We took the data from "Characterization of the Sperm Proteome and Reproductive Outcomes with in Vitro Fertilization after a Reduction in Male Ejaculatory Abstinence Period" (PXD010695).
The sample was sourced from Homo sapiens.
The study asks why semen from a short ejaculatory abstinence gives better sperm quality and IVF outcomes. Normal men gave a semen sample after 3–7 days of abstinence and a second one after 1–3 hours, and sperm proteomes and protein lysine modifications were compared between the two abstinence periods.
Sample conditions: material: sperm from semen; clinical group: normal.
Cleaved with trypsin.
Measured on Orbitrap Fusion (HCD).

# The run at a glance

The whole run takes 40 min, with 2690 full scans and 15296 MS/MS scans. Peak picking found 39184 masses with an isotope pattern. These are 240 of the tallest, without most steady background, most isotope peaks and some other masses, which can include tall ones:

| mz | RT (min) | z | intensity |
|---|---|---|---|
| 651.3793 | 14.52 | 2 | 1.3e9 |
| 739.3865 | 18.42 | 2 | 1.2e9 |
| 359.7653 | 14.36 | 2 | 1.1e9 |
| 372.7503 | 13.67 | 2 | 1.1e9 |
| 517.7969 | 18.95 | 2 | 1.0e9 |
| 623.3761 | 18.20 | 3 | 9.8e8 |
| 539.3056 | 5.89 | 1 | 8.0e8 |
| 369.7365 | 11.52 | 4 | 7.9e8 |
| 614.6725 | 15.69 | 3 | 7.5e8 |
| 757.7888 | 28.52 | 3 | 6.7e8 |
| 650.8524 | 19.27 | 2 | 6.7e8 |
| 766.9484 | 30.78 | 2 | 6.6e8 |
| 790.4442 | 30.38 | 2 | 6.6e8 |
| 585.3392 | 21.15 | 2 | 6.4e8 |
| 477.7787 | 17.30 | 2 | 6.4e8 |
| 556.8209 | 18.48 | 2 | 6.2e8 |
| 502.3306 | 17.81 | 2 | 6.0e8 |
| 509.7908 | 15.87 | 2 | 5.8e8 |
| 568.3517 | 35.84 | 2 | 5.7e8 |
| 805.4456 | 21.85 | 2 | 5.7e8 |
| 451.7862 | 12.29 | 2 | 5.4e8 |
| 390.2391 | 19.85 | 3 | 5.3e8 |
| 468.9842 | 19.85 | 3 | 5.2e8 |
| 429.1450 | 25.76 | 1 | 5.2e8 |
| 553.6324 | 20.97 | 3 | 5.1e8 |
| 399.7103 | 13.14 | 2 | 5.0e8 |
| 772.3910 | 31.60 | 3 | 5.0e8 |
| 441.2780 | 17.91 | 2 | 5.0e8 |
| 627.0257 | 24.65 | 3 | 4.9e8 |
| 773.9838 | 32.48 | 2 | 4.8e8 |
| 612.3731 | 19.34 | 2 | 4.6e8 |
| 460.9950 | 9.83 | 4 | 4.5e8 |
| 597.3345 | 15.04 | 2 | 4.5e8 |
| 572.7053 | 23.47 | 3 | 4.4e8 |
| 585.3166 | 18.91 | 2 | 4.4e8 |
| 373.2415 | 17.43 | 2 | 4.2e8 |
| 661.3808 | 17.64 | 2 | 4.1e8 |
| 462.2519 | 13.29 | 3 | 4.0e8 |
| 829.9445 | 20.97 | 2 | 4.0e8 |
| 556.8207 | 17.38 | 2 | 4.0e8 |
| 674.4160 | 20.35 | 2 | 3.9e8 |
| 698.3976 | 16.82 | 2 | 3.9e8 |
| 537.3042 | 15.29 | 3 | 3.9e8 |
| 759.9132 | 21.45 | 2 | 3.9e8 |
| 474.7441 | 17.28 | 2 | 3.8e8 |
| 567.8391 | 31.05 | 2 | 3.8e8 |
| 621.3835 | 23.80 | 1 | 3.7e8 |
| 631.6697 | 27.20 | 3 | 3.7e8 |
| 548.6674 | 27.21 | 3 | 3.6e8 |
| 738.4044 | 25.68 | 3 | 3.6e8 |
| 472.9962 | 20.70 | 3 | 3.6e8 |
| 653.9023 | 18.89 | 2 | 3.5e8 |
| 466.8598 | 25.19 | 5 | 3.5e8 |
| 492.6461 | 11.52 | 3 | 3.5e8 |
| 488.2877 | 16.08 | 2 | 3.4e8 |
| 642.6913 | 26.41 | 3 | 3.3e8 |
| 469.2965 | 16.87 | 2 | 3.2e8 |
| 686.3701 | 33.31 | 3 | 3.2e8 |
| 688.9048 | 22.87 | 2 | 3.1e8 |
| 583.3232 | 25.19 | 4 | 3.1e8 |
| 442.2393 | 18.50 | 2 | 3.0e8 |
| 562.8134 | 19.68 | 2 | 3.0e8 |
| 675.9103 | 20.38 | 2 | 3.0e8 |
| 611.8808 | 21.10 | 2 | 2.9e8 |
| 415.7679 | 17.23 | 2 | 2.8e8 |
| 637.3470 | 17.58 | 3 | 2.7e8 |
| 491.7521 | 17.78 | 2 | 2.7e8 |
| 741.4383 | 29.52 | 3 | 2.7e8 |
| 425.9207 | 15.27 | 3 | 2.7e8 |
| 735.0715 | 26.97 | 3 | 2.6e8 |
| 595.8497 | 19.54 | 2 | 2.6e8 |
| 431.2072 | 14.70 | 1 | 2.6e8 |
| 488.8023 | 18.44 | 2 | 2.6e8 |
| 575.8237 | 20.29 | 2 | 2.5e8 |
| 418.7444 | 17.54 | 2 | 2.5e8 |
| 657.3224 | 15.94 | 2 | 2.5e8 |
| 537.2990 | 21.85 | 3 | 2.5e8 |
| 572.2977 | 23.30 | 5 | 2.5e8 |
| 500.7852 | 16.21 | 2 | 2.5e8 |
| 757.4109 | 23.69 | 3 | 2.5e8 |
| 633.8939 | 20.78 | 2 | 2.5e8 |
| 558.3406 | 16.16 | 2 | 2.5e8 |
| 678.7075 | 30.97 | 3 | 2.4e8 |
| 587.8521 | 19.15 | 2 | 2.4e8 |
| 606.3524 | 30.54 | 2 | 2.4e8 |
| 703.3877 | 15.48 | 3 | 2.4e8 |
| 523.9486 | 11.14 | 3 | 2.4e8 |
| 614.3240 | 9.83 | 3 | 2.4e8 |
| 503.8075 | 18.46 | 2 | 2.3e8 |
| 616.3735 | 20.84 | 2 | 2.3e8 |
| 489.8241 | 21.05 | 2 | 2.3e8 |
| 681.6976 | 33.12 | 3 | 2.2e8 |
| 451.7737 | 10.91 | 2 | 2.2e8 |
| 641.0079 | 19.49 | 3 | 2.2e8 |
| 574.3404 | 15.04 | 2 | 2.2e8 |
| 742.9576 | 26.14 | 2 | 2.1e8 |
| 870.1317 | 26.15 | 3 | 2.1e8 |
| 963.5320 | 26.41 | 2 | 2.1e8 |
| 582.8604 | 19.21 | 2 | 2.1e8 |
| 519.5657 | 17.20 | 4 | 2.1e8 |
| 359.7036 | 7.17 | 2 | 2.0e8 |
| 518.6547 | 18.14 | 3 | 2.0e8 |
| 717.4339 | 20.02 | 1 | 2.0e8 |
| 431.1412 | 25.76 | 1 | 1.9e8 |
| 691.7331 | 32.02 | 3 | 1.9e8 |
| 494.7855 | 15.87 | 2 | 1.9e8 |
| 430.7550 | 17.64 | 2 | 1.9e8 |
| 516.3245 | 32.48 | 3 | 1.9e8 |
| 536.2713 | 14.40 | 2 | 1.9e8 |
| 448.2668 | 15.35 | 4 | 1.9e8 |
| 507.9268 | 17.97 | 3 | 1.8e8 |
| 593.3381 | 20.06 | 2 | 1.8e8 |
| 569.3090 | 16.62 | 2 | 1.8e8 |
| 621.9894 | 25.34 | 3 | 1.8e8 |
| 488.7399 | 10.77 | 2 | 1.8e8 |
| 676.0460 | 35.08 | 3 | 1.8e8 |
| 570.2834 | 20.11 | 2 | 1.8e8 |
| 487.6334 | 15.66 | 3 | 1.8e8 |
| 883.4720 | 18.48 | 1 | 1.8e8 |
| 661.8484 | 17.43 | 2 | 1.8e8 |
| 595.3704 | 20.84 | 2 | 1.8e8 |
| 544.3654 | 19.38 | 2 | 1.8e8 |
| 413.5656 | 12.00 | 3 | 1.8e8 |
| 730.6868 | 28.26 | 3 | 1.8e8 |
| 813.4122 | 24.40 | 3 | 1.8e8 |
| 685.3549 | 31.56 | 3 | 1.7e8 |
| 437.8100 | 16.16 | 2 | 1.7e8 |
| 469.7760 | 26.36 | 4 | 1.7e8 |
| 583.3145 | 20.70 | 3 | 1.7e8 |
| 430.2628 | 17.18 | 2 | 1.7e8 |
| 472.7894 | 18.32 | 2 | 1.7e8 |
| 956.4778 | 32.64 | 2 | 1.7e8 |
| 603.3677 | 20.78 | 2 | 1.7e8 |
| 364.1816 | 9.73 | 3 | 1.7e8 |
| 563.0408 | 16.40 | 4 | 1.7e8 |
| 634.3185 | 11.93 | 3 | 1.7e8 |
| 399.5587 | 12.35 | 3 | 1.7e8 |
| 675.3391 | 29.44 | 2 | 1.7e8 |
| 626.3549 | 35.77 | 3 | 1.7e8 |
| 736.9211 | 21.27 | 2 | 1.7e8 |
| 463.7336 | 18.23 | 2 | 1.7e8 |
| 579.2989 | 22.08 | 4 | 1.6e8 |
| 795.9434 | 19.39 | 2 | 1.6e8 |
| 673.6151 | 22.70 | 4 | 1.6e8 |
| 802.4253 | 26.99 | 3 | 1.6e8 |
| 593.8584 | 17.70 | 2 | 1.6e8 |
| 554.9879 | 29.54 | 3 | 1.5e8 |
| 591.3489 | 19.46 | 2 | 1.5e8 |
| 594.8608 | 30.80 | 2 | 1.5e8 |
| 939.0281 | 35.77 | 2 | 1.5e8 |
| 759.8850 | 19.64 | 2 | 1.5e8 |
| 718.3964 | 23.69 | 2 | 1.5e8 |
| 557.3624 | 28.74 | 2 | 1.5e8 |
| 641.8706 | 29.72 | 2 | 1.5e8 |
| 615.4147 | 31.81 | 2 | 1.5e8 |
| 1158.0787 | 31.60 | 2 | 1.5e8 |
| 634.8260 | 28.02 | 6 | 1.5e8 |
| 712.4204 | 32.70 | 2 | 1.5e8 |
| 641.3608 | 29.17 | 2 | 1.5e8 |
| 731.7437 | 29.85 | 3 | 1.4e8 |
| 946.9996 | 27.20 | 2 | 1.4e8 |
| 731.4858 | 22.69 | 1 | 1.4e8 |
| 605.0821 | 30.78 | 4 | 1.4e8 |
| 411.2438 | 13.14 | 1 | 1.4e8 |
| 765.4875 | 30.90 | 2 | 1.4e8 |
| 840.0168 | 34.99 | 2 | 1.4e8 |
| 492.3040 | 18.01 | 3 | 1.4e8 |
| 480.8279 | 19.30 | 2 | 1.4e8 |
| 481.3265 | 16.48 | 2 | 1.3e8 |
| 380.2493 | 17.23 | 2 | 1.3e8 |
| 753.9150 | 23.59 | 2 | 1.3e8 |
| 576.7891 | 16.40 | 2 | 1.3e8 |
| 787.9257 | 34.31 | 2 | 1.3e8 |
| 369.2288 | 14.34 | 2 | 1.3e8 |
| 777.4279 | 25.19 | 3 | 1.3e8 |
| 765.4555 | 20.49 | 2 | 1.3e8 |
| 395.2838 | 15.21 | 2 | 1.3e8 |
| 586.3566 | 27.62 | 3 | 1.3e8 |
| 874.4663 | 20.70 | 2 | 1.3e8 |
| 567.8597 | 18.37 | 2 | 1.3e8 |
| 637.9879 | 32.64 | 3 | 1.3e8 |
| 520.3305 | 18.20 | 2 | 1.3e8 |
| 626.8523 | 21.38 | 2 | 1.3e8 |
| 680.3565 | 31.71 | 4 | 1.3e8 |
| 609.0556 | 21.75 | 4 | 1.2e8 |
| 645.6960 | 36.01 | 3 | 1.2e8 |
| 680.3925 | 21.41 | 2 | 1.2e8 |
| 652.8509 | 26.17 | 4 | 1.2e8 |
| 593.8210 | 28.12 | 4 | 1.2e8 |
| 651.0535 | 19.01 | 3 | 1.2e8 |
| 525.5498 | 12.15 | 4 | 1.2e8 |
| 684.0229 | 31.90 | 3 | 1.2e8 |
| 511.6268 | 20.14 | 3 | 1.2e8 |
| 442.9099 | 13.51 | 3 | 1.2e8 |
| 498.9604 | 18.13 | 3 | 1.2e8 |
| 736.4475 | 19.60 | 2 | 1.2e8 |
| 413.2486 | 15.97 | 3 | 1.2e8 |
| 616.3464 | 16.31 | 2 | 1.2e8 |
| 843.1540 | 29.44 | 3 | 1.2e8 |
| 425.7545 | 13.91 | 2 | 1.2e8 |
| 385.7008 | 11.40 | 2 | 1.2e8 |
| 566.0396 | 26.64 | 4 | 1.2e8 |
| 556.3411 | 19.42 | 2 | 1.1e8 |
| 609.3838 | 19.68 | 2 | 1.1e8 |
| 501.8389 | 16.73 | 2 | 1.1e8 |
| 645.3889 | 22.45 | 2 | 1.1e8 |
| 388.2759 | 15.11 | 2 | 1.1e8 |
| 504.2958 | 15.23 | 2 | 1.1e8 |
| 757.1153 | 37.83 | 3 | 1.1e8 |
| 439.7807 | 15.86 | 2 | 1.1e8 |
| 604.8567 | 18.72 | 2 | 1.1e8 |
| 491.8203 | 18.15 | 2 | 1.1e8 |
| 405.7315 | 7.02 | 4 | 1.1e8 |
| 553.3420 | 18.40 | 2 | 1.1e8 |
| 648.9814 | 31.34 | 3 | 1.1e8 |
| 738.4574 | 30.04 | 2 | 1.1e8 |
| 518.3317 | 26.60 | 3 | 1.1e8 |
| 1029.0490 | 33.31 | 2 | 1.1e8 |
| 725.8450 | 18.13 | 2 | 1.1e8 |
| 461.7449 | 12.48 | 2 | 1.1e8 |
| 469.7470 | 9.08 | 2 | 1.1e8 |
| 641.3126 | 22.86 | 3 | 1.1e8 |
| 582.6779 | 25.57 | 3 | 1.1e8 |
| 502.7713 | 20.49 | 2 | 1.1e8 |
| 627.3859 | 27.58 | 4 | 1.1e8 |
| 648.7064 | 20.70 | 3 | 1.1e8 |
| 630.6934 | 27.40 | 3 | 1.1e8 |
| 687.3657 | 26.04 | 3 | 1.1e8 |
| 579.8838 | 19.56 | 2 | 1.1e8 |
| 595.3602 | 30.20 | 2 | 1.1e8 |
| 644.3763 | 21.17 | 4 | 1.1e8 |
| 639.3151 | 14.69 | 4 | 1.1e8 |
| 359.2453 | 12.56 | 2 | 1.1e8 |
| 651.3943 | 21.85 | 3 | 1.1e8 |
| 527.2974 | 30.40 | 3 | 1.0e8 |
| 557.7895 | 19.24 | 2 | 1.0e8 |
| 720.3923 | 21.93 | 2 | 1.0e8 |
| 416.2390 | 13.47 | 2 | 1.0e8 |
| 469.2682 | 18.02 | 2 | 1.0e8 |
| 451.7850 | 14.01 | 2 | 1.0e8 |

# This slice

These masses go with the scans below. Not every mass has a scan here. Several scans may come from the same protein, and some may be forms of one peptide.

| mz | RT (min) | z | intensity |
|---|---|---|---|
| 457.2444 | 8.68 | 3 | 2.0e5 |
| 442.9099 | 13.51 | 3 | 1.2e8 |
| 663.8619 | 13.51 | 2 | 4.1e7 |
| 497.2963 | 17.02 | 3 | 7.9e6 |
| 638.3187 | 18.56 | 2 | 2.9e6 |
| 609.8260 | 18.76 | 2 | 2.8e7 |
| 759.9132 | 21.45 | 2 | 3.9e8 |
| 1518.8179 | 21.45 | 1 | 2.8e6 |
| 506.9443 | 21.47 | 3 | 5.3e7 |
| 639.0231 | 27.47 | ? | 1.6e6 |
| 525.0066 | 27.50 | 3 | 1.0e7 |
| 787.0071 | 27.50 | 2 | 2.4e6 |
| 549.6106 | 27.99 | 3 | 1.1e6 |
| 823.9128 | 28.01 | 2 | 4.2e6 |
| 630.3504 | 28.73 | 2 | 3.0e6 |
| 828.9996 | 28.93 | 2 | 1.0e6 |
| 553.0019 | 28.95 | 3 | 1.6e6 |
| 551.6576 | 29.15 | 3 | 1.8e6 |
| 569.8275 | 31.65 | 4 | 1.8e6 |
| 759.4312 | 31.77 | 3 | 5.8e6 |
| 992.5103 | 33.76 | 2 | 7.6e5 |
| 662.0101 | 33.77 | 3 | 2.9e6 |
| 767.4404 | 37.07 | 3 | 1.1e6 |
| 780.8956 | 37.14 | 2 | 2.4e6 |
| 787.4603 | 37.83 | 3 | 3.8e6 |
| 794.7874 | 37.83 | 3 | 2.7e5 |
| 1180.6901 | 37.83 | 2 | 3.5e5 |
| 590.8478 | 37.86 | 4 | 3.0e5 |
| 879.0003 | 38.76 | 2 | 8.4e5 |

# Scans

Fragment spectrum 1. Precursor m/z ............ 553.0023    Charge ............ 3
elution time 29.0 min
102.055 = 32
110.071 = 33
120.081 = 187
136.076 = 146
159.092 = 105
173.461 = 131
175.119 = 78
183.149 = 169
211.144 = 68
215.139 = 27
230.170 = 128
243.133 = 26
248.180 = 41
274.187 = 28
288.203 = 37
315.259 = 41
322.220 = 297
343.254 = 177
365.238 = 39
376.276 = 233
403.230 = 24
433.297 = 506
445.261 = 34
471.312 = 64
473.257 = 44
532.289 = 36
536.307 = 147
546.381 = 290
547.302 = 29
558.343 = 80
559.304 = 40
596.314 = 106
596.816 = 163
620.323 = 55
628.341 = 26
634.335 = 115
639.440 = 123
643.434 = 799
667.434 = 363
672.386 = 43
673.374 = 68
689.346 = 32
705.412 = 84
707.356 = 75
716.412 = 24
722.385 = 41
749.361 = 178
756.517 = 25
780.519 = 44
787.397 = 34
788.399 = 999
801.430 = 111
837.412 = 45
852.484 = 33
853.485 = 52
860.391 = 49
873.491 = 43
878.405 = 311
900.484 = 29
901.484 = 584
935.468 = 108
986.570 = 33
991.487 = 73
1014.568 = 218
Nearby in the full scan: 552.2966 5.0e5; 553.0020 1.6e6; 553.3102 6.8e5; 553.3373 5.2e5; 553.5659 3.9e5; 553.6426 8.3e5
Best match: (tmt)-LQSDDILPLGK(tmt)
Confidence in the match: secure
Peak labels: 376.276 (y(1)), 433.297 (y(2)), 546.381 (y(3)), 643.434 (y(4)), 322.220 (y(4)^2), 756.517 (y(5)), 343.254 (b(1)), 471.312 (b(2)), 558.343 (b(3)), 673.374 (b(4)), 788.399 (b(5)), 901.484 (b(6)), 1014.568 (b(7)), 315.259 (a(1)), 873.491 (a(6)), 986.570 (a(7)), 183.149 (internal LP-28), 211.144 (internal LP), 230.170 (intact tag)
Probably mixed in: (tmt)-IPGGIIEDSC(cam)VLR (3+), giving 175.119 (y(1)), 288.203 (y(2)), 547.302 (y(4)), 634.335 (y(5)), 667.434 (b(5)), 749.361 (y(6)), 780.519 (b(6)), 878.405 (y(7)), 991.487 (y(8))

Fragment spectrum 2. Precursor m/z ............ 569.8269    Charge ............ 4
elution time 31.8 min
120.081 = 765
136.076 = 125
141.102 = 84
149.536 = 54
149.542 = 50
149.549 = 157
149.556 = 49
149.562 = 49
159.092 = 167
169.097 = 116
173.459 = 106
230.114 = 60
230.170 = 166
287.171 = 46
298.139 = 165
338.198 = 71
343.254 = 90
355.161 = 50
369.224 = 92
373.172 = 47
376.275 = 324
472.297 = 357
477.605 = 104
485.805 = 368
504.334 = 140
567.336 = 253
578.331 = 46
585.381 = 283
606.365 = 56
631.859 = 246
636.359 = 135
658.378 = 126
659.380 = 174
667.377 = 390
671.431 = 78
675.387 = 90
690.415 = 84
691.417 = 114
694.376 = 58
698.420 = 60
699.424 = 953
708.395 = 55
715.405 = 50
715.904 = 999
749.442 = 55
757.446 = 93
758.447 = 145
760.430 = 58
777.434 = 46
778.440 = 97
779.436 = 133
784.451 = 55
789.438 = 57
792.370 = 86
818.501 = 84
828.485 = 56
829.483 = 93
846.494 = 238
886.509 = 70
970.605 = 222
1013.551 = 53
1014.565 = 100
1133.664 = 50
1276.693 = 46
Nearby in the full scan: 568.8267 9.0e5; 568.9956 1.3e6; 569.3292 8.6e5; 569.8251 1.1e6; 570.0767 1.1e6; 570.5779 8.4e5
Best match: (tmt)-IEINFPAEYPFK(tmt)PPR
Confidence in the match: secure
Peak labels: 369.224 (y(3)), 970.605 (y(6)), 485.805 (y(6)^2), 1133.664 (y(7)), 567.336 (y(7)^2), 631.859 (y(8)^2), 667.377 (y(9)^2), 715.904 (y(10)^2), 477.605 (y(10)^3), 789.438 (y(11)^2), 343.254 (b(1)), 472.297 (b(2)), 585.381 (b(3)), 699.424 (b(4)), 846.494 (b(5)), 658.378 (y(9)-18^2), 828.485 (b(5)-18), 671.431 (a(4)), 818.501 (a(5)), 141.102 (internal PA-28), 169.097 (internal PA), 298.139 (internal PAE), 120.081 (F immonium), 136.076 (Y immonium), 230.170 (intact tag)

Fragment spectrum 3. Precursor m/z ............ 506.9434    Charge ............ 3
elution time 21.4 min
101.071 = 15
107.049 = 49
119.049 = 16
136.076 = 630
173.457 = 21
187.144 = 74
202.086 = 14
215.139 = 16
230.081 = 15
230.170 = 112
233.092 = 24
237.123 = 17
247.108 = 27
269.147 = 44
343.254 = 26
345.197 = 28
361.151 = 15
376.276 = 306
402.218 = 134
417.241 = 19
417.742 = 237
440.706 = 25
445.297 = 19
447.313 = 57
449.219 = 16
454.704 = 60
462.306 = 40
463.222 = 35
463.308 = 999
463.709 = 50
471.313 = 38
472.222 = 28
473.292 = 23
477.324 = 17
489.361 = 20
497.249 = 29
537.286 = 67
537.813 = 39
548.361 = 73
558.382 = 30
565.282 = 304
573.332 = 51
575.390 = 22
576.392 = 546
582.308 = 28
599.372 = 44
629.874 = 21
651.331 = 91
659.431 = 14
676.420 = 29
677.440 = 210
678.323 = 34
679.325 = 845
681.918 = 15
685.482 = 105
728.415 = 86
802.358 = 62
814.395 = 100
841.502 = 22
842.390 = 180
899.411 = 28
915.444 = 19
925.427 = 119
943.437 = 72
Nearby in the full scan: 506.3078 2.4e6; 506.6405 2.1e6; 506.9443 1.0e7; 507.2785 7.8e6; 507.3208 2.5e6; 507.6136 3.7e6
Best match: (tmt)-DGYNYTLSK(tmt)
Confidence in the match: secure
Peak labels: 376.276 (y(1)), 463.308 (y(2)), 576.392 (y(3)), 677.440 (y(4)), 345.197 (b(1)), 402.218 (b(2)), 565.282 (b(3)), 679.325 (b(4)), 842.390 (b(5)), 943.437 (b(6)), 445.297 (y(2)-18), 558.382 (y(3)-18), 659.431 (y(4)-18), 925.427 (b(6)-18), 537.286 (a(3)), 651.331 (a(4)), 814.395 (a(5)), 915.444 (a(6)), 187.144 (internal TL-28), 215.139 (internal TL), 136.076 (Y immonium), 230.170 (intact tag)
Probably mixed in: (tmt)-IQQELQTAK(tmt) (3+), giving 447.313 (y(2)), 471.313 (b(2)), 548.361 (y(3)), 599.372 (b(3)), 676.420 (y(4)), 728.415 (b(4)), 841.502 (b(5))

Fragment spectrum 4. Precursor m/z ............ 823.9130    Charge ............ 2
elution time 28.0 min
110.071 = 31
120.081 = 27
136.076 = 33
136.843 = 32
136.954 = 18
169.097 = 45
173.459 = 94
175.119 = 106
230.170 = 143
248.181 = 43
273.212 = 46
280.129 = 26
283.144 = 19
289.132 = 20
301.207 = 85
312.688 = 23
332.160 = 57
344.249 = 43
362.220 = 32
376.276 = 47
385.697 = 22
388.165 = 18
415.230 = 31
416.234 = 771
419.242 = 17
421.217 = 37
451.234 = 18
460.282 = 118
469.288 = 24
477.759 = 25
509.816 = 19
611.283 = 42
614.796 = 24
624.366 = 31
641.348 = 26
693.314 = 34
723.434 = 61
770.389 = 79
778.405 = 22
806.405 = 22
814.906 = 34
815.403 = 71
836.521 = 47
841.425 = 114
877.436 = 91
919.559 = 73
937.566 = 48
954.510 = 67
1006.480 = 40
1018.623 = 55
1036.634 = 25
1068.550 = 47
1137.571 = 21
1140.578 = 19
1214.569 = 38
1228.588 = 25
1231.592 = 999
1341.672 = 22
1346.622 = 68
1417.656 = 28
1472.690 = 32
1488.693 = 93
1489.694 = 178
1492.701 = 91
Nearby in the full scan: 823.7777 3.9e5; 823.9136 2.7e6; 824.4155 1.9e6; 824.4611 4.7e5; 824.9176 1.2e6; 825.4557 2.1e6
Best match: (tmt)-ADPQEAINC(cam)LMR
Confidence in the match: secure
Peak labels: 175.119 (y(1)), 419.242 (y(3)), 693.314 (y(5)), 806.405 (y(6)), 877.436 (y(7)), 1006.480 (y(8)), 1231.592 (y(10)), 1346.622 (y(11)), 301.207 (b(1)), 416.234 (b(2)), 641.348 (b(4)), 770.389 (b(5)), 841.425 (b(6)), 954.510 (b(7)), 1068.550 (b(8)), 1228.588 (b(9)), 1341.672 (b(10)), 289.132 (y(2)-17), 1214.569 (y(10)-17), 273.212 (a(1)), 814.906 (precursor-18^2), 815.403 (precursor-17^2), 388.165 (internal INC(cam)), 230.170 (intact tag)

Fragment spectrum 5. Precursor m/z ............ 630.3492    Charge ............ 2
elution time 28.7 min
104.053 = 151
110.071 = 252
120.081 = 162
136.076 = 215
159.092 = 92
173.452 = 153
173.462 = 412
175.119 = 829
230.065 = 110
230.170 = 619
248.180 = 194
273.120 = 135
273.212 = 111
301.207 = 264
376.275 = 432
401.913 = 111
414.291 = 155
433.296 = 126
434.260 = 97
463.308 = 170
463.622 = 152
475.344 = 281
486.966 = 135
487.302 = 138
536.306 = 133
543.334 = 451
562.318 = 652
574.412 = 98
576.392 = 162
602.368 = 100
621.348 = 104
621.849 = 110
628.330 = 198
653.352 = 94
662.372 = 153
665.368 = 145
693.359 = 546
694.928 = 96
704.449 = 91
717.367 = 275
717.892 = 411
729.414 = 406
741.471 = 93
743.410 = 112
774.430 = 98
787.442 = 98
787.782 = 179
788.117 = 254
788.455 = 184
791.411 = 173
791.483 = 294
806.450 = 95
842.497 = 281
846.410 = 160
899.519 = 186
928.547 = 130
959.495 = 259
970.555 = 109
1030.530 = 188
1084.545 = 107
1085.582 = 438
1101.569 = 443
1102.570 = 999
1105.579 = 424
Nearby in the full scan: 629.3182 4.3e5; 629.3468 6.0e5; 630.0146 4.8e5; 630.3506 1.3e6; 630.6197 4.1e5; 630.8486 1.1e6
Best match: (tmt)-ALEWLGADR
Confidence in the match: secure
Peak labels: 175.119 (y(1)), 717.367 (y(6)), 846.410 (y(7)), 959.495 (y(8)), 301.207 (b(1)), 414.291 (b(2)), 543.334 (b(3)), 729.414 (b(4)), 842.497 (b(5)), 899.519 (b(6)), 970.555 (b(7)), 1085.582 (b(8)), 273.120 (y(2)-17), 273.212 (a(1)), 621.348 (precursor-18^2), 159.092 (W immonium), 230.170 (intact tag), 621.849 (precursor-18^2 13C)

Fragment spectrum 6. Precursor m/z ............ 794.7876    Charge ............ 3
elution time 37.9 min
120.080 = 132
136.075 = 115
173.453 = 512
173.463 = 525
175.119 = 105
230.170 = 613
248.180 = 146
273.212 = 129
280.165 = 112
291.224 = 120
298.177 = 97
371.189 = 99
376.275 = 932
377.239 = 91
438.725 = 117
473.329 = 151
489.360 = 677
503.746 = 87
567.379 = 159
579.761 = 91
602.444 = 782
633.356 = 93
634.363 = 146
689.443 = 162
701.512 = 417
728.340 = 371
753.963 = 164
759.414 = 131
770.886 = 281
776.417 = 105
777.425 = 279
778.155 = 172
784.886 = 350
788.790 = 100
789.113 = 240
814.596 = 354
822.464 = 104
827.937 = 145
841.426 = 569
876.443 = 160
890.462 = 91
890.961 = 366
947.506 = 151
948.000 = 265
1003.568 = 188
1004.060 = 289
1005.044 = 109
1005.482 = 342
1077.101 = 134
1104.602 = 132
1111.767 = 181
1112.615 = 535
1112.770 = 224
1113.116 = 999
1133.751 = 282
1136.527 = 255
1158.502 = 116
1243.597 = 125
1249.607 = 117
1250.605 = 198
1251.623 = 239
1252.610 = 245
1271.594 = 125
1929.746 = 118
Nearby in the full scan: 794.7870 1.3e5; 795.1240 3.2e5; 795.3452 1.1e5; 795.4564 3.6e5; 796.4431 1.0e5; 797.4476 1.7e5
Best match: no confident match

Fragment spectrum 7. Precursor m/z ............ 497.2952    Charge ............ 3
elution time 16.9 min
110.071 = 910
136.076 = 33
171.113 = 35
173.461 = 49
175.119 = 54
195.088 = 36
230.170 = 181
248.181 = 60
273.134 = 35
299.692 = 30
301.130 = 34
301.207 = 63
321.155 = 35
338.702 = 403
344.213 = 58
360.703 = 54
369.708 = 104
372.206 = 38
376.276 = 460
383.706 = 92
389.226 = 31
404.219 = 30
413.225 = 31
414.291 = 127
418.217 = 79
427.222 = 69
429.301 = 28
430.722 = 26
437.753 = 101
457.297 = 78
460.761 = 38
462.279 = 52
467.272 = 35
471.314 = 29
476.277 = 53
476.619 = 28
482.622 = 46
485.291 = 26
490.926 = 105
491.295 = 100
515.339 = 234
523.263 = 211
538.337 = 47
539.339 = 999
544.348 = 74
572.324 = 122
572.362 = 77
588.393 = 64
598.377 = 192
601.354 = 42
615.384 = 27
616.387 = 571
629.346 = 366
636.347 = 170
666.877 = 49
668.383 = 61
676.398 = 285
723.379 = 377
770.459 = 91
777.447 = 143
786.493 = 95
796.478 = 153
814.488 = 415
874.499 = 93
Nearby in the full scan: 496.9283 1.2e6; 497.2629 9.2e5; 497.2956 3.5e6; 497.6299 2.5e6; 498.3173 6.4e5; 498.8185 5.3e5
Best match: (tmt)-ALTTPTHYK(tmt)
Confidence in the match: secure
Peak labels: 376.276 (y(1)), 539.339 (y(2)), 676.398 (y(3)), 338.702 (y(3)^2), 777.447 (y(4)), 389.226 (y(4)^2), 874.499 (y(5)), 437.753 (y(5)^2), 301.207 (b(1)), 414.291 (b(2)), 515.339 (b(3)), 616.387 (b(4)), 814.488 (b(6)), 476.277 (b(7)^2), 598.377 (b(4)-18), 796.478 (b(6)-18), 467.272 (b(7)-18^2), 588.393 (a(4)), 786.493 (a(6)), 491.295 (precursor-18^3), 273.134 (internal HY-28), 301.130 (internal HY), 110.071 (H immonium), 136.076 (Y immonium), 230.170 (intact tag)

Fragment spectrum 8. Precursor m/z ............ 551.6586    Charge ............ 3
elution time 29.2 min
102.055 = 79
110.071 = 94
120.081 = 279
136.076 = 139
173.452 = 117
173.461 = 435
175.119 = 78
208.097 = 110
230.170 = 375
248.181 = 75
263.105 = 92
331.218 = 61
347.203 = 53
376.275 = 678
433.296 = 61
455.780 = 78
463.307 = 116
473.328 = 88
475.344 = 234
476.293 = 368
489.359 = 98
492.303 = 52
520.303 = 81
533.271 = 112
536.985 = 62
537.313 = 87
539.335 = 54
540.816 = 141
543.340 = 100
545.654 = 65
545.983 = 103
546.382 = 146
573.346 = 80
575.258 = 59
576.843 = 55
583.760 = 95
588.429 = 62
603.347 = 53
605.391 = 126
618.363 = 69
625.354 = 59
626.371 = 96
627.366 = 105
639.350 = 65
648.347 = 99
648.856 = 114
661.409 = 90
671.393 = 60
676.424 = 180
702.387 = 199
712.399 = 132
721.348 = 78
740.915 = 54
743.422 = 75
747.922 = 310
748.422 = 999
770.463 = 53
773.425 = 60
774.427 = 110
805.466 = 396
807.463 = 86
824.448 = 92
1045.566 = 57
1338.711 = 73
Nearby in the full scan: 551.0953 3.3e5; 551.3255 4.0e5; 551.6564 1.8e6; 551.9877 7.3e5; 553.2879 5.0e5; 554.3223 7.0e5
Best match: not identified

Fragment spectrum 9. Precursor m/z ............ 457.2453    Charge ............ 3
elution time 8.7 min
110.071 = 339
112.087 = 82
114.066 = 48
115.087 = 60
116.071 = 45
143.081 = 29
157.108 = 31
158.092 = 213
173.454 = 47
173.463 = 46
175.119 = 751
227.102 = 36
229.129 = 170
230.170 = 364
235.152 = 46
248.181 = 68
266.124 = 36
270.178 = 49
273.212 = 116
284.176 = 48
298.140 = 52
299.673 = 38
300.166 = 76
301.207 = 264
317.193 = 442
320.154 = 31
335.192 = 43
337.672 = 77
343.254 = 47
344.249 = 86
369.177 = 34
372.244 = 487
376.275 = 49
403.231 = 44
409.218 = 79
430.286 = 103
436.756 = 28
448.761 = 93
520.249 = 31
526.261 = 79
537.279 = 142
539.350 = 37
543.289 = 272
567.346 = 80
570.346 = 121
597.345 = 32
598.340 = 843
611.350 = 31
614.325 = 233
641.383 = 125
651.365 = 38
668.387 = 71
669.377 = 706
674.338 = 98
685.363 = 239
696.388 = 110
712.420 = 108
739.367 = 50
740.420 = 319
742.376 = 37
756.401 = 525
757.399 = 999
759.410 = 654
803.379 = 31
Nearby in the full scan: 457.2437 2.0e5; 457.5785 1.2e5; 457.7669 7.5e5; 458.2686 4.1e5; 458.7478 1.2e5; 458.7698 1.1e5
Best match: (tmt)-LSHEHQAYR
Confidence in the match: secure
Peak labels: 175.119 (y(1)), 409.218 (y(3)), 537.279 (y(4)), 674.338 (y(5)), 337.672 (y(5)^2), 803.379 (y(6)), 343.254 (b(1)), 430.286 (b(2)), 567.346 (b(3)), 284.176 (b(3)^2), 696.388 (b(4)), 157.108 (y(1)-18), 158.092 (y(1)-17), 520.249 (y(4)-17), 539.350 (a(3)), 685.363 (precursor^2), 110.071 (H immonium), 112.087 (R-17 immonium), 230.170 (intact tag)

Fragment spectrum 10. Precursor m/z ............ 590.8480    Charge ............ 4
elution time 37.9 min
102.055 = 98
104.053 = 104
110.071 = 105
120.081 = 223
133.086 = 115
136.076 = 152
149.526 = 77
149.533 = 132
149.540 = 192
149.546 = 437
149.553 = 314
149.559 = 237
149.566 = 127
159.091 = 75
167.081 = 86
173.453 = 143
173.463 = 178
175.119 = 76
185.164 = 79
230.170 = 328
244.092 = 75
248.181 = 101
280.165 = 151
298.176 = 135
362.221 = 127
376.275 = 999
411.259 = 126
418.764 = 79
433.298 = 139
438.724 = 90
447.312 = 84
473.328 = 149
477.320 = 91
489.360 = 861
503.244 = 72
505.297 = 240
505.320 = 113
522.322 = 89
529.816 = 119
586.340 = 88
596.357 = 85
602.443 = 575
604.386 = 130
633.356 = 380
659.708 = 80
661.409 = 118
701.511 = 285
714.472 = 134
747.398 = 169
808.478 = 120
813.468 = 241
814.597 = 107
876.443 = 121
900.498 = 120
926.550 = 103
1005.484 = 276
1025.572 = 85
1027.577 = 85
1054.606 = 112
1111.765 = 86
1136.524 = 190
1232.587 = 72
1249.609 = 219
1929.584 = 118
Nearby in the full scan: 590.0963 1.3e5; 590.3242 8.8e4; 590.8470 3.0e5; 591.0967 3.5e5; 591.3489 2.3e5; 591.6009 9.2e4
Best match: (tmt)-FGAQNEEMLPSILVLLK(tmt)
Confidence in the match: secure
Peak labels: 376.275 (y(1)), 489.360 (y(2)), 602.443 (y(3)), 701.511 (y(4)), 814.597 (y(5)), 1111.765 (y(8)), 505.297 (b(3)), 633.356 (b(4)), 747.398 (b(5)), 876.443 (b(6)), 1005.484 (b(7)), 1136.524 (b(8)), 1249.609 (b(9)), 1232.587 (b(9)-17), 586.340 (precursor-18^4), 244.092 (internal NE), 280.165 (internal LPS-18), 298.176 (internal LPS), 411.259 (internal LPSI), 102.055 (E immonium), 104.053 (M immonium), 120.081 (F immonium), 230.170 (intact tag)

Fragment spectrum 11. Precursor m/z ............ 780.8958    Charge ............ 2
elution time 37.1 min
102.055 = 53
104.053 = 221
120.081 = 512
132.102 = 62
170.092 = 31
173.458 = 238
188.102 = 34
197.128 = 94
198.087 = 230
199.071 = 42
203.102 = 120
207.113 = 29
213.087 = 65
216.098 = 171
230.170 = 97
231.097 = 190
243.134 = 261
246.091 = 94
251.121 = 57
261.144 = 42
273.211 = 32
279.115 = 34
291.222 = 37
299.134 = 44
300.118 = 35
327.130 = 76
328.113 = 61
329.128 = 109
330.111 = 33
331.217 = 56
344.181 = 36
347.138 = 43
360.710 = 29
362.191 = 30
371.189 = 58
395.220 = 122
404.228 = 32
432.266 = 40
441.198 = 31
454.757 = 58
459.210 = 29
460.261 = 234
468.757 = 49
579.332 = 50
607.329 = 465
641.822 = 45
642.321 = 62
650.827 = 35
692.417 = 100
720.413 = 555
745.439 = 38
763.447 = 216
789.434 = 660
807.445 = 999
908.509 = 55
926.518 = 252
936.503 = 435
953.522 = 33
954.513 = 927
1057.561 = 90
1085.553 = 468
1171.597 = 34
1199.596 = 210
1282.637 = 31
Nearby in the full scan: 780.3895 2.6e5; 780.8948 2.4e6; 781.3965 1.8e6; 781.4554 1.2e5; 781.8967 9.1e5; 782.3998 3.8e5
Best match: (tmt)-TEFLSFMNTEL
Confidence in the match: secure
Peak labels: 132.102 (y(1)), 261.144 (y(2)), 362.191 (y(3)), 331.217 (b(1)), 460.261 (b(2)), 607.329 (b(3)), 720.413 (b(4)), 807.445 (b(5)), 954.513 (b(6)), 1085.553 (b(7)), 1199.596 (b(8)), 243.134 (y(2)-18), 344.181 (y(3)-18), 459.210 (y(4)-17), 789.434 (b(5)-18), 936.503 (b(6)-18), 1282.637 (b(9)-18), 432.266 (a(2)), 579.332 (a(3)), 692.417 (a(4)), 926.518 (a(6)), 1057.561 (a(7)), 1171.597 (a(8)), 188.102 (internal NT-28), 198.087 (internal NT-18), 203.102 (internal TE-28), 213.087 (internal TE-18), 216.098 (internal NT), 231.097 (internal TE), 246.091 (internal MN), 251.121 (internal FM-28), 279.115 (internal FM), 329.128 (internal MNT-18), 347.138 (internal MNT), 102.055 (E immonium), 104.053 (M immonium), 120.081 (F immonium), 230.170 (intact tag)

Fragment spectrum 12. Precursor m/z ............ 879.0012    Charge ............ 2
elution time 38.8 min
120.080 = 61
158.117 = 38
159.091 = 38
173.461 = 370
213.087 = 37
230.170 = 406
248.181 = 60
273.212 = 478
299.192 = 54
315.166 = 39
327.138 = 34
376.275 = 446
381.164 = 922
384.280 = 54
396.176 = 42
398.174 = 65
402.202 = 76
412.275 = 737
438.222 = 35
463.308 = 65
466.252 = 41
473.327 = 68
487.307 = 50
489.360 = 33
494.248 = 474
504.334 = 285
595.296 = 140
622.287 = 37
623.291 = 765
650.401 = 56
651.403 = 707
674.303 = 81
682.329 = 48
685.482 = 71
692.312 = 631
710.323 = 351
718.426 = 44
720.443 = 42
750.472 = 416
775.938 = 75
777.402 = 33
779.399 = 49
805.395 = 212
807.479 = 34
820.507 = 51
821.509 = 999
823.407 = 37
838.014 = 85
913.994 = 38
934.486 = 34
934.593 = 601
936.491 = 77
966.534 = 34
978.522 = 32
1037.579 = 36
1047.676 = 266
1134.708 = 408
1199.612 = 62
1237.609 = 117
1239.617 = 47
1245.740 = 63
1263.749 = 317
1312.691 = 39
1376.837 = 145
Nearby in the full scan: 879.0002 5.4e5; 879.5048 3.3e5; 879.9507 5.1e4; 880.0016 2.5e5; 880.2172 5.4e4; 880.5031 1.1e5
Best match: (tmt)-C(triox)IESLIAVFQK(tmt)
Confidence in the match: probable
Peak labels: 376.275 (y(1)), 504.334 (y(2)), 651.403 (y(3)), 750.472 (y(4)), 821.509 (y(5)), 934.593 (y(6)), 1047.676 (y(7)), 1134.708 (y(8)), 1263.749 (y(9)), 1376.837 (y(10)), 381.164 (b(1)), 494.248 (b(2)), 623.291 (b(3)), 710.323 (b(4)), 823.407 (b(5)), 936.491 (b(6)), 487.307 (y(2)-17), 1245.740 (y(9)-18), 692.312 (b(4)-18), 805.395 (b(5)-18), 466.252 (a(2)), 595.296 (a(3)), 682.329 (a(4)), 120.080 (F immonium), 230.170 (intact tag)

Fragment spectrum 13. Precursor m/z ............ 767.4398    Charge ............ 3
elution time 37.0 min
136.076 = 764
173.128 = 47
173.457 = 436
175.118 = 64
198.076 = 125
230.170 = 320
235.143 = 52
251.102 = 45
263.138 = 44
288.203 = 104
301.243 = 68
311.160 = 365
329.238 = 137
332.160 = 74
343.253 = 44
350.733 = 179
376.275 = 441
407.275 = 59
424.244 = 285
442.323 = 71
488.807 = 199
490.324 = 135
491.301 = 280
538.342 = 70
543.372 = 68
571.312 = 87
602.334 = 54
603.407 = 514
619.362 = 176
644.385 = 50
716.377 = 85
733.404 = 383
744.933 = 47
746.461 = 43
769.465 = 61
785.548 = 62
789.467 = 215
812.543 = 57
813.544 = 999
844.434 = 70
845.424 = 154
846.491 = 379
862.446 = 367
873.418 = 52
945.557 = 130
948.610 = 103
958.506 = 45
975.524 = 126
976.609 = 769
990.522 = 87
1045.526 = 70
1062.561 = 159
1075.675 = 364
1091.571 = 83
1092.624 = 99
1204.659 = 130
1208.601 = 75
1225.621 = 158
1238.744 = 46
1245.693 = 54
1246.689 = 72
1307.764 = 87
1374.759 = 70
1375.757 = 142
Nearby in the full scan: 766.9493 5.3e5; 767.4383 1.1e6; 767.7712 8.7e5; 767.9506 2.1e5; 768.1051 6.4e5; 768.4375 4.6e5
Best match: (tmt)-LFLPLYVYSLENQDK(tmt)
Confidence in the match: secure
Peak labels: 376.275 (y(1)), 491.301 (y(2)), 619.362 (y(3)), 733.404 (y(4)), 862.446 (y(5)), 975.524 (y(6)), 1062.561 (y(7)), 1225.621 (y(8)), 343.253 (b(1)), 490.324 (b(2)), 603.407 (b(3)), 813.544 (b(5)), 976.609 (b(6)), 1075.675 (b(7)), 1238.744 (b(8)), 602.334 (y(3)-17), 716.377 (y(4)-17), 844.434 (y(5)-18), 845.424 (y(5)-17), 958.506 (y(6)-17), 1045.526 (y(7)-17), 1208.601 (y(8)-17), 1307.764 (b(9)-18), 785.548 (a(5)), 948.610 (a(6)), 235.143 (internal YV-28), 251.102 (internal YS), 263.138 (internal YV), 136.076 (Y immonium), 230.170 (intact tag)
Probably mixed in: (tmt)-VLTPELYAELR (2+), giving 175.118 (y(1)), 288.203 (y(2)), 442.323 (b(2)), 543.372 (b(3)), 769.465 (b(5)), 990.522 (y(8)), 1091.571 (y(9)), 1204.659 (y(10)), 1245.693 (b(9))

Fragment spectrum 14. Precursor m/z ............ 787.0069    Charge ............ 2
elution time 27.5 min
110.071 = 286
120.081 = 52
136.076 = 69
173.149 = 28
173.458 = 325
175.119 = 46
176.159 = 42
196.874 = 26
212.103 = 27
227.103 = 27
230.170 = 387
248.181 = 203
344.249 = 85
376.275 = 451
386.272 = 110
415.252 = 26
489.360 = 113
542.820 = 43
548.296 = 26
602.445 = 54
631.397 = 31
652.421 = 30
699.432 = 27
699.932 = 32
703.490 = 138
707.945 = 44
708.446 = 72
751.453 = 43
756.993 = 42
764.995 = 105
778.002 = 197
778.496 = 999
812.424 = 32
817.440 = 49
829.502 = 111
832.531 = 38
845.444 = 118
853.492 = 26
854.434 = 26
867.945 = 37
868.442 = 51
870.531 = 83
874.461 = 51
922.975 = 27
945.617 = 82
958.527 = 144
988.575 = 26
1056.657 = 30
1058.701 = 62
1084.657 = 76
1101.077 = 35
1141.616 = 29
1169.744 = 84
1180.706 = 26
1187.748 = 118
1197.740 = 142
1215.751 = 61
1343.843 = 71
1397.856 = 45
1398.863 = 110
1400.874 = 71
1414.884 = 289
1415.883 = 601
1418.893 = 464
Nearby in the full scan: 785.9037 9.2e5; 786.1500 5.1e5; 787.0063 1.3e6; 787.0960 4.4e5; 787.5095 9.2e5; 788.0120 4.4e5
Best match: (tmt)-REILETLIK(tmt)
Confidence in the match: secure
Peak labels: 376.275 (y(1)), 489.360 (y(2)), 602.445 (y(3)), 703.490 (y(4)), 832.531 (y(5)), 945.617 (y(6)), 1058.701 (y(7)), 1187.748 (y(8)), 386.272 (b(1)), 870.531 (b(5)), 1084.657 (b(7)), 1197.740 (b(8)), 1169.744 (y(8)-18), 853.492 (b(5)-17), 1180.706 (b(8)-17), 1056.657 (a(7)), 778.002 (precursor-18^2), 778.496 (precursor-17^2), 230.170 (intact tag)

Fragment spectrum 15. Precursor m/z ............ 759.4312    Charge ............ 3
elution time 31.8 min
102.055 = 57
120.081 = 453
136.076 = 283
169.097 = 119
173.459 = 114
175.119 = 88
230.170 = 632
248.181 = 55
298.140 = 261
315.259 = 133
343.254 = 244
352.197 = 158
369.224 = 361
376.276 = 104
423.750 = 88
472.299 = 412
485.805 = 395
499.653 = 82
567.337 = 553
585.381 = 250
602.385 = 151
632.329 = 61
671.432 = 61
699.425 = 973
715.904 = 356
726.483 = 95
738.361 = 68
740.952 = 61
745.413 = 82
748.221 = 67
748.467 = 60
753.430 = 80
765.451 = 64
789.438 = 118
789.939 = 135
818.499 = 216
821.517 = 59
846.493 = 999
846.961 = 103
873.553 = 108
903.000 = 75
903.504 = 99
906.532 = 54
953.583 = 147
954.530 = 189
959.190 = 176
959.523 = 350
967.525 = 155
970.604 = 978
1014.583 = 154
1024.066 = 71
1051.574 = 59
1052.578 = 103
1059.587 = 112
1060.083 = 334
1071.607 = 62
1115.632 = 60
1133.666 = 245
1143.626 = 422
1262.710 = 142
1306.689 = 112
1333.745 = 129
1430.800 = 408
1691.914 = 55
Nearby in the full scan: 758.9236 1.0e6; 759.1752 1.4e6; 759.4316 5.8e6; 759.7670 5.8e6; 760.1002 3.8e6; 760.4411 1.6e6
The same neutral mass as scan 2, at another charge and at about the same time. Recurring here: that scan's b(5), y(3), y(6), y(6)^2, y(7), y(7)^2, y(10)^2 and y(11)^2.
Best match: (tmt)-IEINFPAEYPFK(tmt)PPR
Confidence in the match: secure
Peak labels: 175.119 (y(1)), 369.224 (y(3)), 726.483 (y(4)), 873.553 (y(5)), 970.604 (y(6)), 485.805 (y(6)^2), 1133.666 (y(7)), 567.337 (y(7)^2), 1262.710 (y(8)), 1333.745 (y(9)), 1430.800 (y(10)), 715.904 (y(10)^2), 789.438 (y(11)^2), 1691.914 (y(12)), 903.000 (y(13)^2), 967.525 (y(14)^2), 343.254 (b(1)), 472.299 (b(2)), 585.381 (b(3)), 699.425 (b(4)), 846.493 (b(5)), 1014.583 (b(7)), 1143.626 (b(8)), 1306.689 (b(9)), 954.530 (b(12)^2), 352.197 (y(3)-17), 953.583 (y(6)-17), 315.259 (a(1)), 671.432 (a(4)), 818.499 (a(5)), 1115.632 (a(8)), 753.430 (precursor-18^3), 169.097 (internal PA), 298.140 (internal PAE), 602.385 (internal PFK(tmt)), 765.451 (internal YPFK(tmt)), 102.055 (E immonium), 120.081 (F immonium), 136.076 (Y immonium), 230.170 (intact tag), 789.939 (y(11)^2 13C), 903.504 (y(13)^2 13C)

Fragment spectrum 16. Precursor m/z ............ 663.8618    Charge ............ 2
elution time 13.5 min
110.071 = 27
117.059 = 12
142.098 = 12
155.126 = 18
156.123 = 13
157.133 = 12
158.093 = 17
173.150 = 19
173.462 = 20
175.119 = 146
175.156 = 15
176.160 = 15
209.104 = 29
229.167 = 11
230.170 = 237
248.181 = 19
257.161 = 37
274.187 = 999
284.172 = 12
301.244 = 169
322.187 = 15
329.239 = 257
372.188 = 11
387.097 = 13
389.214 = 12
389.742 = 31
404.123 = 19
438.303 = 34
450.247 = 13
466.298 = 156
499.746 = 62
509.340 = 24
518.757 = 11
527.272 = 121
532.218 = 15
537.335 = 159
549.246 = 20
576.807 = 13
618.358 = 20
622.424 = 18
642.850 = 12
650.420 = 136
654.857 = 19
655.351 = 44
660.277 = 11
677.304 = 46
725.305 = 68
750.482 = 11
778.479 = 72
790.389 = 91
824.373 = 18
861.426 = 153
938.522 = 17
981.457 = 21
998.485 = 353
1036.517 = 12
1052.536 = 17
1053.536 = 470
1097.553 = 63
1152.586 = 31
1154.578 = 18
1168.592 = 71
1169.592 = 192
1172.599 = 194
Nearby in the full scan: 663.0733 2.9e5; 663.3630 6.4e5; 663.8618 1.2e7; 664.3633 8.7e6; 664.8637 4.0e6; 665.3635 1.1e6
Best match: (tmt)-VHAIQC(cam)DVR
Confidence in the match: secure
Peak labels: 175.119 (y(1)), 274.187 (y(2)), 389.214 (y(3)), 549.246 (y(4)), 677.304 (y(5)), 790.389 (y(6)), 861.426 (y(7)), 998.485 (y(8)), 499.746 (y(8)^2), 329.239 (b(1)), 466.298 (b(2)), 537.335 (b(3)), 650.420 (b(4)), 778.479 (b(5)), 389.742 (b(5)^2), 1053.536 (b(7)), 527.272 (b(7)^2), 576.807 (b(8)^2), 158.093 (y(1)-17), 257.161 (y(2)-17), 372.188 (y(3)-17), 532.218 (y(4)-17), 660.277 (y(5)-17), 981.457 (y(8)-17), 1036.517 (b(7)-17), 518.757 (b(7)-17^2), 301.244 (a(1)), 438.303 (a(2)), 509.340 (a(3)), 622.424 (a(4)), 750.482 (a(5)), 654.857 (precursor-18^2), 655.351 (precursor-17^2), 209.104 (internal HA), 322.187 (internal HAI), 404.123 (internal QC(cam)D), 450.247 (internal HAIQ), 110.071 (H immonium), 230.170 (intact tag)

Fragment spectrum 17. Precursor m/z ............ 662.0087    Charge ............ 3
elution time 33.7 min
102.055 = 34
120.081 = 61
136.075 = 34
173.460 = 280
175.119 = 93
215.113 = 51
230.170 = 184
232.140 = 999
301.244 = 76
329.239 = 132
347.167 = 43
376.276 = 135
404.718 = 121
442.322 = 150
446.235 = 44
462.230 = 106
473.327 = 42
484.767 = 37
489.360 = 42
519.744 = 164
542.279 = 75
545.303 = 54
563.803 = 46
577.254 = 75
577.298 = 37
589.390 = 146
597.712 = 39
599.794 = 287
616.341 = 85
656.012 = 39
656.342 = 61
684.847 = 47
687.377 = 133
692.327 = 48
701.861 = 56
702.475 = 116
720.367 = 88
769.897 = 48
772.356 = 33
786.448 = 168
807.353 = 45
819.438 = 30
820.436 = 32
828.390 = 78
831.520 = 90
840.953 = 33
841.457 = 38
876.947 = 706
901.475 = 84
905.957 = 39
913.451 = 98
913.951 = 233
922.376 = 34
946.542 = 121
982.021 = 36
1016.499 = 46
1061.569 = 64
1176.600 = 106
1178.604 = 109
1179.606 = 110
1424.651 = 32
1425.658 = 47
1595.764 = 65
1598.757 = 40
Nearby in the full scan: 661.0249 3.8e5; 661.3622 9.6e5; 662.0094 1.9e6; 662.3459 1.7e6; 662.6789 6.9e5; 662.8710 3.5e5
Best match: (tmt)-VIFLEDDDVAAVVDGR + a sodium ion in place of a proton (+21.982 Da) (site open)
Confidence in the match: probable
Peak labels: 175.119 (y(1)), 232.140 (y(2)), 347.167 (y(3)), 446.235 (y(4)), 545.303 (y(5)), 616.341 (y(6)), 687.377 (y(7)), 786.448 (y(8)), 462.230 (y(9)^2), 519.744 (y(10)^2), 577.254 (y(11)^2), 828.390 (y(15)^2), 329.239 (b(1)), 442.322 (b(2)), 589.390 (b(3)), 702.475 (b(4)), 831.520 (b(5)), 946.542 (b(6)), 1061.569 (b(7)), 215.113 (y(2)-17), 301.244 (a(1)), 656.012 (precursor-18^3), 656.342 (precursor-17^3), 102.055 (E immonium), 120.081 (F immonium), 230.170 (intact tag)

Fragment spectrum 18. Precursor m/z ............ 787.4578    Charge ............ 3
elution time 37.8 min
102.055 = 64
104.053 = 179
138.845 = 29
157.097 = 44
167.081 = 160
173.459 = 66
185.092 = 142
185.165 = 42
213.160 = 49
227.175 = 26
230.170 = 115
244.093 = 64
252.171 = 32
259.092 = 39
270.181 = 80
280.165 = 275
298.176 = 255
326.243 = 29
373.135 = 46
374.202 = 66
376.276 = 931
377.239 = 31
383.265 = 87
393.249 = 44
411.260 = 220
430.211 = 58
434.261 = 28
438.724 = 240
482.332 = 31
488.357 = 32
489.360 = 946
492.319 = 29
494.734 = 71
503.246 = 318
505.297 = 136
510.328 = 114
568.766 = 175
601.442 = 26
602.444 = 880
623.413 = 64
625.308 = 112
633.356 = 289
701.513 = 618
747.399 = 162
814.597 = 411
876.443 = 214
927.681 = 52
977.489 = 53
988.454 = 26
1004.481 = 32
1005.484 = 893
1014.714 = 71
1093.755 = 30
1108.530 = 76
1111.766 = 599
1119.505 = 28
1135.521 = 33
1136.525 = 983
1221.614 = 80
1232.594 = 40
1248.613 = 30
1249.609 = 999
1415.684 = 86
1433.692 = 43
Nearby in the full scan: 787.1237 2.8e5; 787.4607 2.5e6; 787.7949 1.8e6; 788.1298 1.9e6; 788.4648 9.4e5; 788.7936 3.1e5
Same neutral mass as scan 10, at another charge and at about the same time. The peaks in common include scan 10's b(8), b(9), y(1), y(2), y(3), y(4), y(5) and y(8).
Best match: (tmt)-FGAQNEEMLPSILVLLK(tmt)
Confidence in the match: secure
Peak labels: 376.276 (y(1)), 489.360 (y(2)), 602.444 (y(3)), 701.513 (y(4)), 814.597 (y(5)), 927.681 (y(6)), 1014.714 (y(7)), 1111.766 (y(8)), 377.239 (b(1)), 434.261 (b(2)), 505.297 (b(3)), 633.356 (b(4)), 747.399 (b(5)), 876.443 (b(6)), 1005.484 (b(7)), 1136.525 (b(8)), 1249.609 (b(9)), 1433.692 (b(11)), 1093.755 (y(8)-18), 988.454 (b(7)-17), 1119.505 (b(8)-17), 1232.594 (b(9)-17), 1415.684 (b(11)-18), 977.489 (a(7)), 1108.530 (a(8)), 1221.614 (a(9)), 157.097 (internal PS-28), 167.081 (internal PS-18), 185.092 (internal PS), 185.165 (internal LV-28), 213.160 (internal LV), 227.175 (internal IL), 244.093 (internal NE), 259.092 (internal EE), 280.165 (internal LPS-18), 298.176 (internal LPS), 326.243 (internal ILV), 373.135 (internal NEE), 411.260 (internal LPSI), 510.328 (internal PSILV), 623.413 (internal PSILVL), 102.055 (E immonium), 104.053 (M immonium), 230.170 (intact tag)

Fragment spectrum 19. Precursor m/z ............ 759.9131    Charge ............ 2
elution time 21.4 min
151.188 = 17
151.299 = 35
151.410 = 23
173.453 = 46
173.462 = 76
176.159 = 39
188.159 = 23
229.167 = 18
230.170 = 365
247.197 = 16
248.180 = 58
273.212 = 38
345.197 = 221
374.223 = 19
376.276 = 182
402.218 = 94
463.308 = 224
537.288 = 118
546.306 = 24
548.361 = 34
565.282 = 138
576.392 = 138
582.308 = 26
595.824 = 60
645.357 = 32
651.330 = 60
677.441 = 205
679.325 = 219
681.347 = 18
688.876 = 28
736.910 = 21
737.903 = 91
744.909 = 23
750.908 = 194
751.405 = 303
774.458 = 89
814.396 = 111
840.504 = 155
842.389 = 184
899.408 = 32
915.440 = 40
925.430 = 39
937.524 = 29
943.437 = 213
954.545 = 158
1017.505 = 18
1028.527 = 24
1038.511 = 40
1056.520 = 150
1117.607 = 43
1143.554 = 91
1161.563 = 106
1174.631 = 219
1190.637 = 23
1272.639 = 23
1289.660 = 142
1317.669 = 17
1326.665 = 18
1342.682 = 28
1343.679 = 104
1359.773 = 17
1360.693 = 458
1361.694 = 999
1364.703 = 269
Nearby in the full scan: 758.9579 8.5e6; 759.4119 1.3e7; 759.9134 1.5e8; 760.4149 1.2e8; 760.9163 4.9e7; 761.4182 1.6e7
Same neutral mass as scan 3, at another charge and at about the same time. The peaks in common include scan 3's b(3), b(4), b(5), b(6), y(1), y(2), y(3) and y(4).
Best match: (tmt)-DGYNYTLSK(tmt)
Confidence in the match: secure
Peak labels: 376.276 (y(1)), 463.308 (y(2)), 576.392 (y(3)), 677.441 (y(4)), 840.504 (y(5)), 954.545 (y(6)), 1117.607 (y(7)), 1174.631 (y(8)), 345.197 (b(1)), 402.218 (b(2)), 565.282 (b(3)), 679.325 (b(4)), 842.389 (b(5)), 943.437 (b(6)), 1056.520 (b(7)), 1143.554 (b(8)), 937.524 (y(6)-17), 925.430 (b(6)-18), 1038.511 (b(7)-18), 374.223 (a(2)), 537.288 (a(3)), 651.330 (a(4)), 814.396 (a(5)), 915.440 (a(6)), 1028.527 (a(7)), 750.908 (precursor-18^2), 751.405 (precursor-17^2), 230.170 (intact tag)

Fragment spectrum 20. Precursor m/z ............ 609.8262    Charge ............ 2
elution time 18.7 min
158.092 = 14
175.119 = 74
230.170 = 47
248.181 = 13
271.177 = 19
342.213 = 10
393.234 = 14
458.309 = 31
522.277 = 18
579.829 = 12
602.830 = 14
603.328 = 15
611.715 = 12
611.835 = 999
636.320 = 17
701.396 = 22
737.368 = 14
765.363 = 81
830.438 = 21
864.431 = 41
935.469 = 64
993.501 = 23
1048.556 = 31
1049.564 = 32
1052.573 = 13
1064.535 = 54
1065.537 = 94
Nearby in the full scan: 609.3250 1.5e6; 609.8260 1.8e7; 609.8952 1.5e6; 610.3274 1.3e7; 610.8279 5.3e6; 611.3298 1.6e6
Best match: none found

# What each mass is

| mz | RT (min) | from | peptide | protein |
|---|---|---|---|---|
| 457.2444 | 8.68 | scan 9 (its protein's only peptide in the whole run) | (tmt)-LSHEHQAYR | NUDT2 (rests on one peptide) |
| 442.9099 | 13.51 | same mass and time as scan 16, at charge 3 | (tmt)-VHAIQC(cam)DVR | DECR1 |
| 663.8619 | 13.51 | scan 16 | (tmt)-VHAIQC(cam)DVR | DECR1 |
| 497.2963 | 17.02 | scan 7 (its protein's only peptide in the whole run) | (tmt)-ALTTPTHYK(tmt) | NUP98 (rests on one peptide) |
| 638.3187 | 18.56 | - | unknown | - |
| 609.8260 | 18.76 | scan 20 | unknown | - |
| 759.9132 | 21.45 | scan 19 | (tmt)-DGYNYTLSK(tmt) | S100A11 |
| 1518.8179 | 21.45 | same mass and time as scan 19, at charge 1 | (tmt)-DGYNYTLSK(tmt) | S100A11 |
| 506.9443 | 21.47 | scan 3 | (tmt)-DGYNYTLSK(tmt) | S100A11 |
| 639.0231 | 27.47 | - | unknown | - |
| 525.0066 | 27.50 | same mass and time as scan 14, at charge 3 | (tmt)-REILETLIK(tmt) | GFPT1 |
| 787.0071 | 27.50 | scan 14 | (tmt)-REILETLIK(tmt) | GFPT1 |
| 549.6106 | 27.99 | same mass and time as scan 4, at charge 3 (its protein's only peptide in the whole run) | (tmt)-ADPQEAINC(cam)LMR | NAPA (rests on one peptide) |
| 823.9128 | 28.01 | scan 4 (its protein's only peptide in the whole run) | (tmt)-ADPQEAINC(cam)LMR | NAPA (rests on one peptide) |
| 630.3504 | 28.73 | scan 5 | (tmt)-ALEWLGADR | MTOR |
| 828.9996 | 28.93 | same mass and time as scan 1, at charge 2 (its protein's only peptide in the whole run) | (tmt)-LQSDDILPLGK(tmt) | DHX30 (rests on one peptide) |
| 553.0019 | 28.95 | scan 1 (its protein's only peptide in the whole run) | (tmt)-LQSDDILPLGK(tmt) | DHX30 (rests on one peptide) |
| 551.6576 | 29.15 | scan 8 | unknown | - |
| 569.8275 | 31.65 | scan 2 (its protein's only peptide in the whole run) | (tmt)-IEINFPAEYPFK(tmt)PPR | UBE2L5 (rests on one peptide) |
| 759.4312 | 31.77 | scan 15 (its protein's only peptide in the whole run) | (tmt)-IEINFPAEYPFK(tmt)PPR | UBE2L5 (rests on one peptide) |
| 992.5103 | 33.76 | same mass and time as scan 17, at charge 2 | (tmt)-VIFLEDDDVAAVVDGR and a sodium ion in place of a proton (+21.982 Da), position not fixed by the fragments | GFPT1 |
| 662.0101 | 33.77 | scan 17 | (tmt)-VIFLEDDDVAAVVDGR + a sodium ion in place of a proton (+21.982 Da) (site open) | GFPT1 |
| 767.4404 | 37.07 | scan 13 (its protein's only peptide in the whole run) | (tmt)-LFLPLYVYSLENQDK(tmt) | CLEC16A (rests on one peptide) |
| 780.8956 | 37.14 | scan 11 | (tmt)-TEFLSFMNTEL | S100A11 |
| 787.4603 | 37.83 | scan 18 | (tmt)-FGAQNEEMLPSILVLLK(tmt) | COPG1 |
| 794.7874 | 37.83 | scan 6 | unknown | - |
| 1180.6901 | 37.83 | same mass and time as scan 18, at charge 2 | (tmt)-FGAQNEEMLPSILVLLK(tmt) | COPG1 |
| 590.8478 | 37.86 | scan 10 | (tmt)-FGAQNEEMLPSILVLLK(tmt) | COPG1 |
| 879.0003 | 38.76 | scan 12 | (tmt)-C(triox)IESLIAVFQK(tmt) | S100A11 |

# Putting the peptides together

- Scans 3, 11, 12 and 19: 3 peptides of Protein S100-A11 (S100A11, P31949). These scans cover residues 13-23 and 28-47 of its 105 residues.
- Scans 14 and 17: 2 peptides of Glutamine--fructose-6-phosphate aminotransferase [isomerizing] 1 (GFPT1, Q06210). These scans cover residues 17-25 and 291-306 of its 699 residues.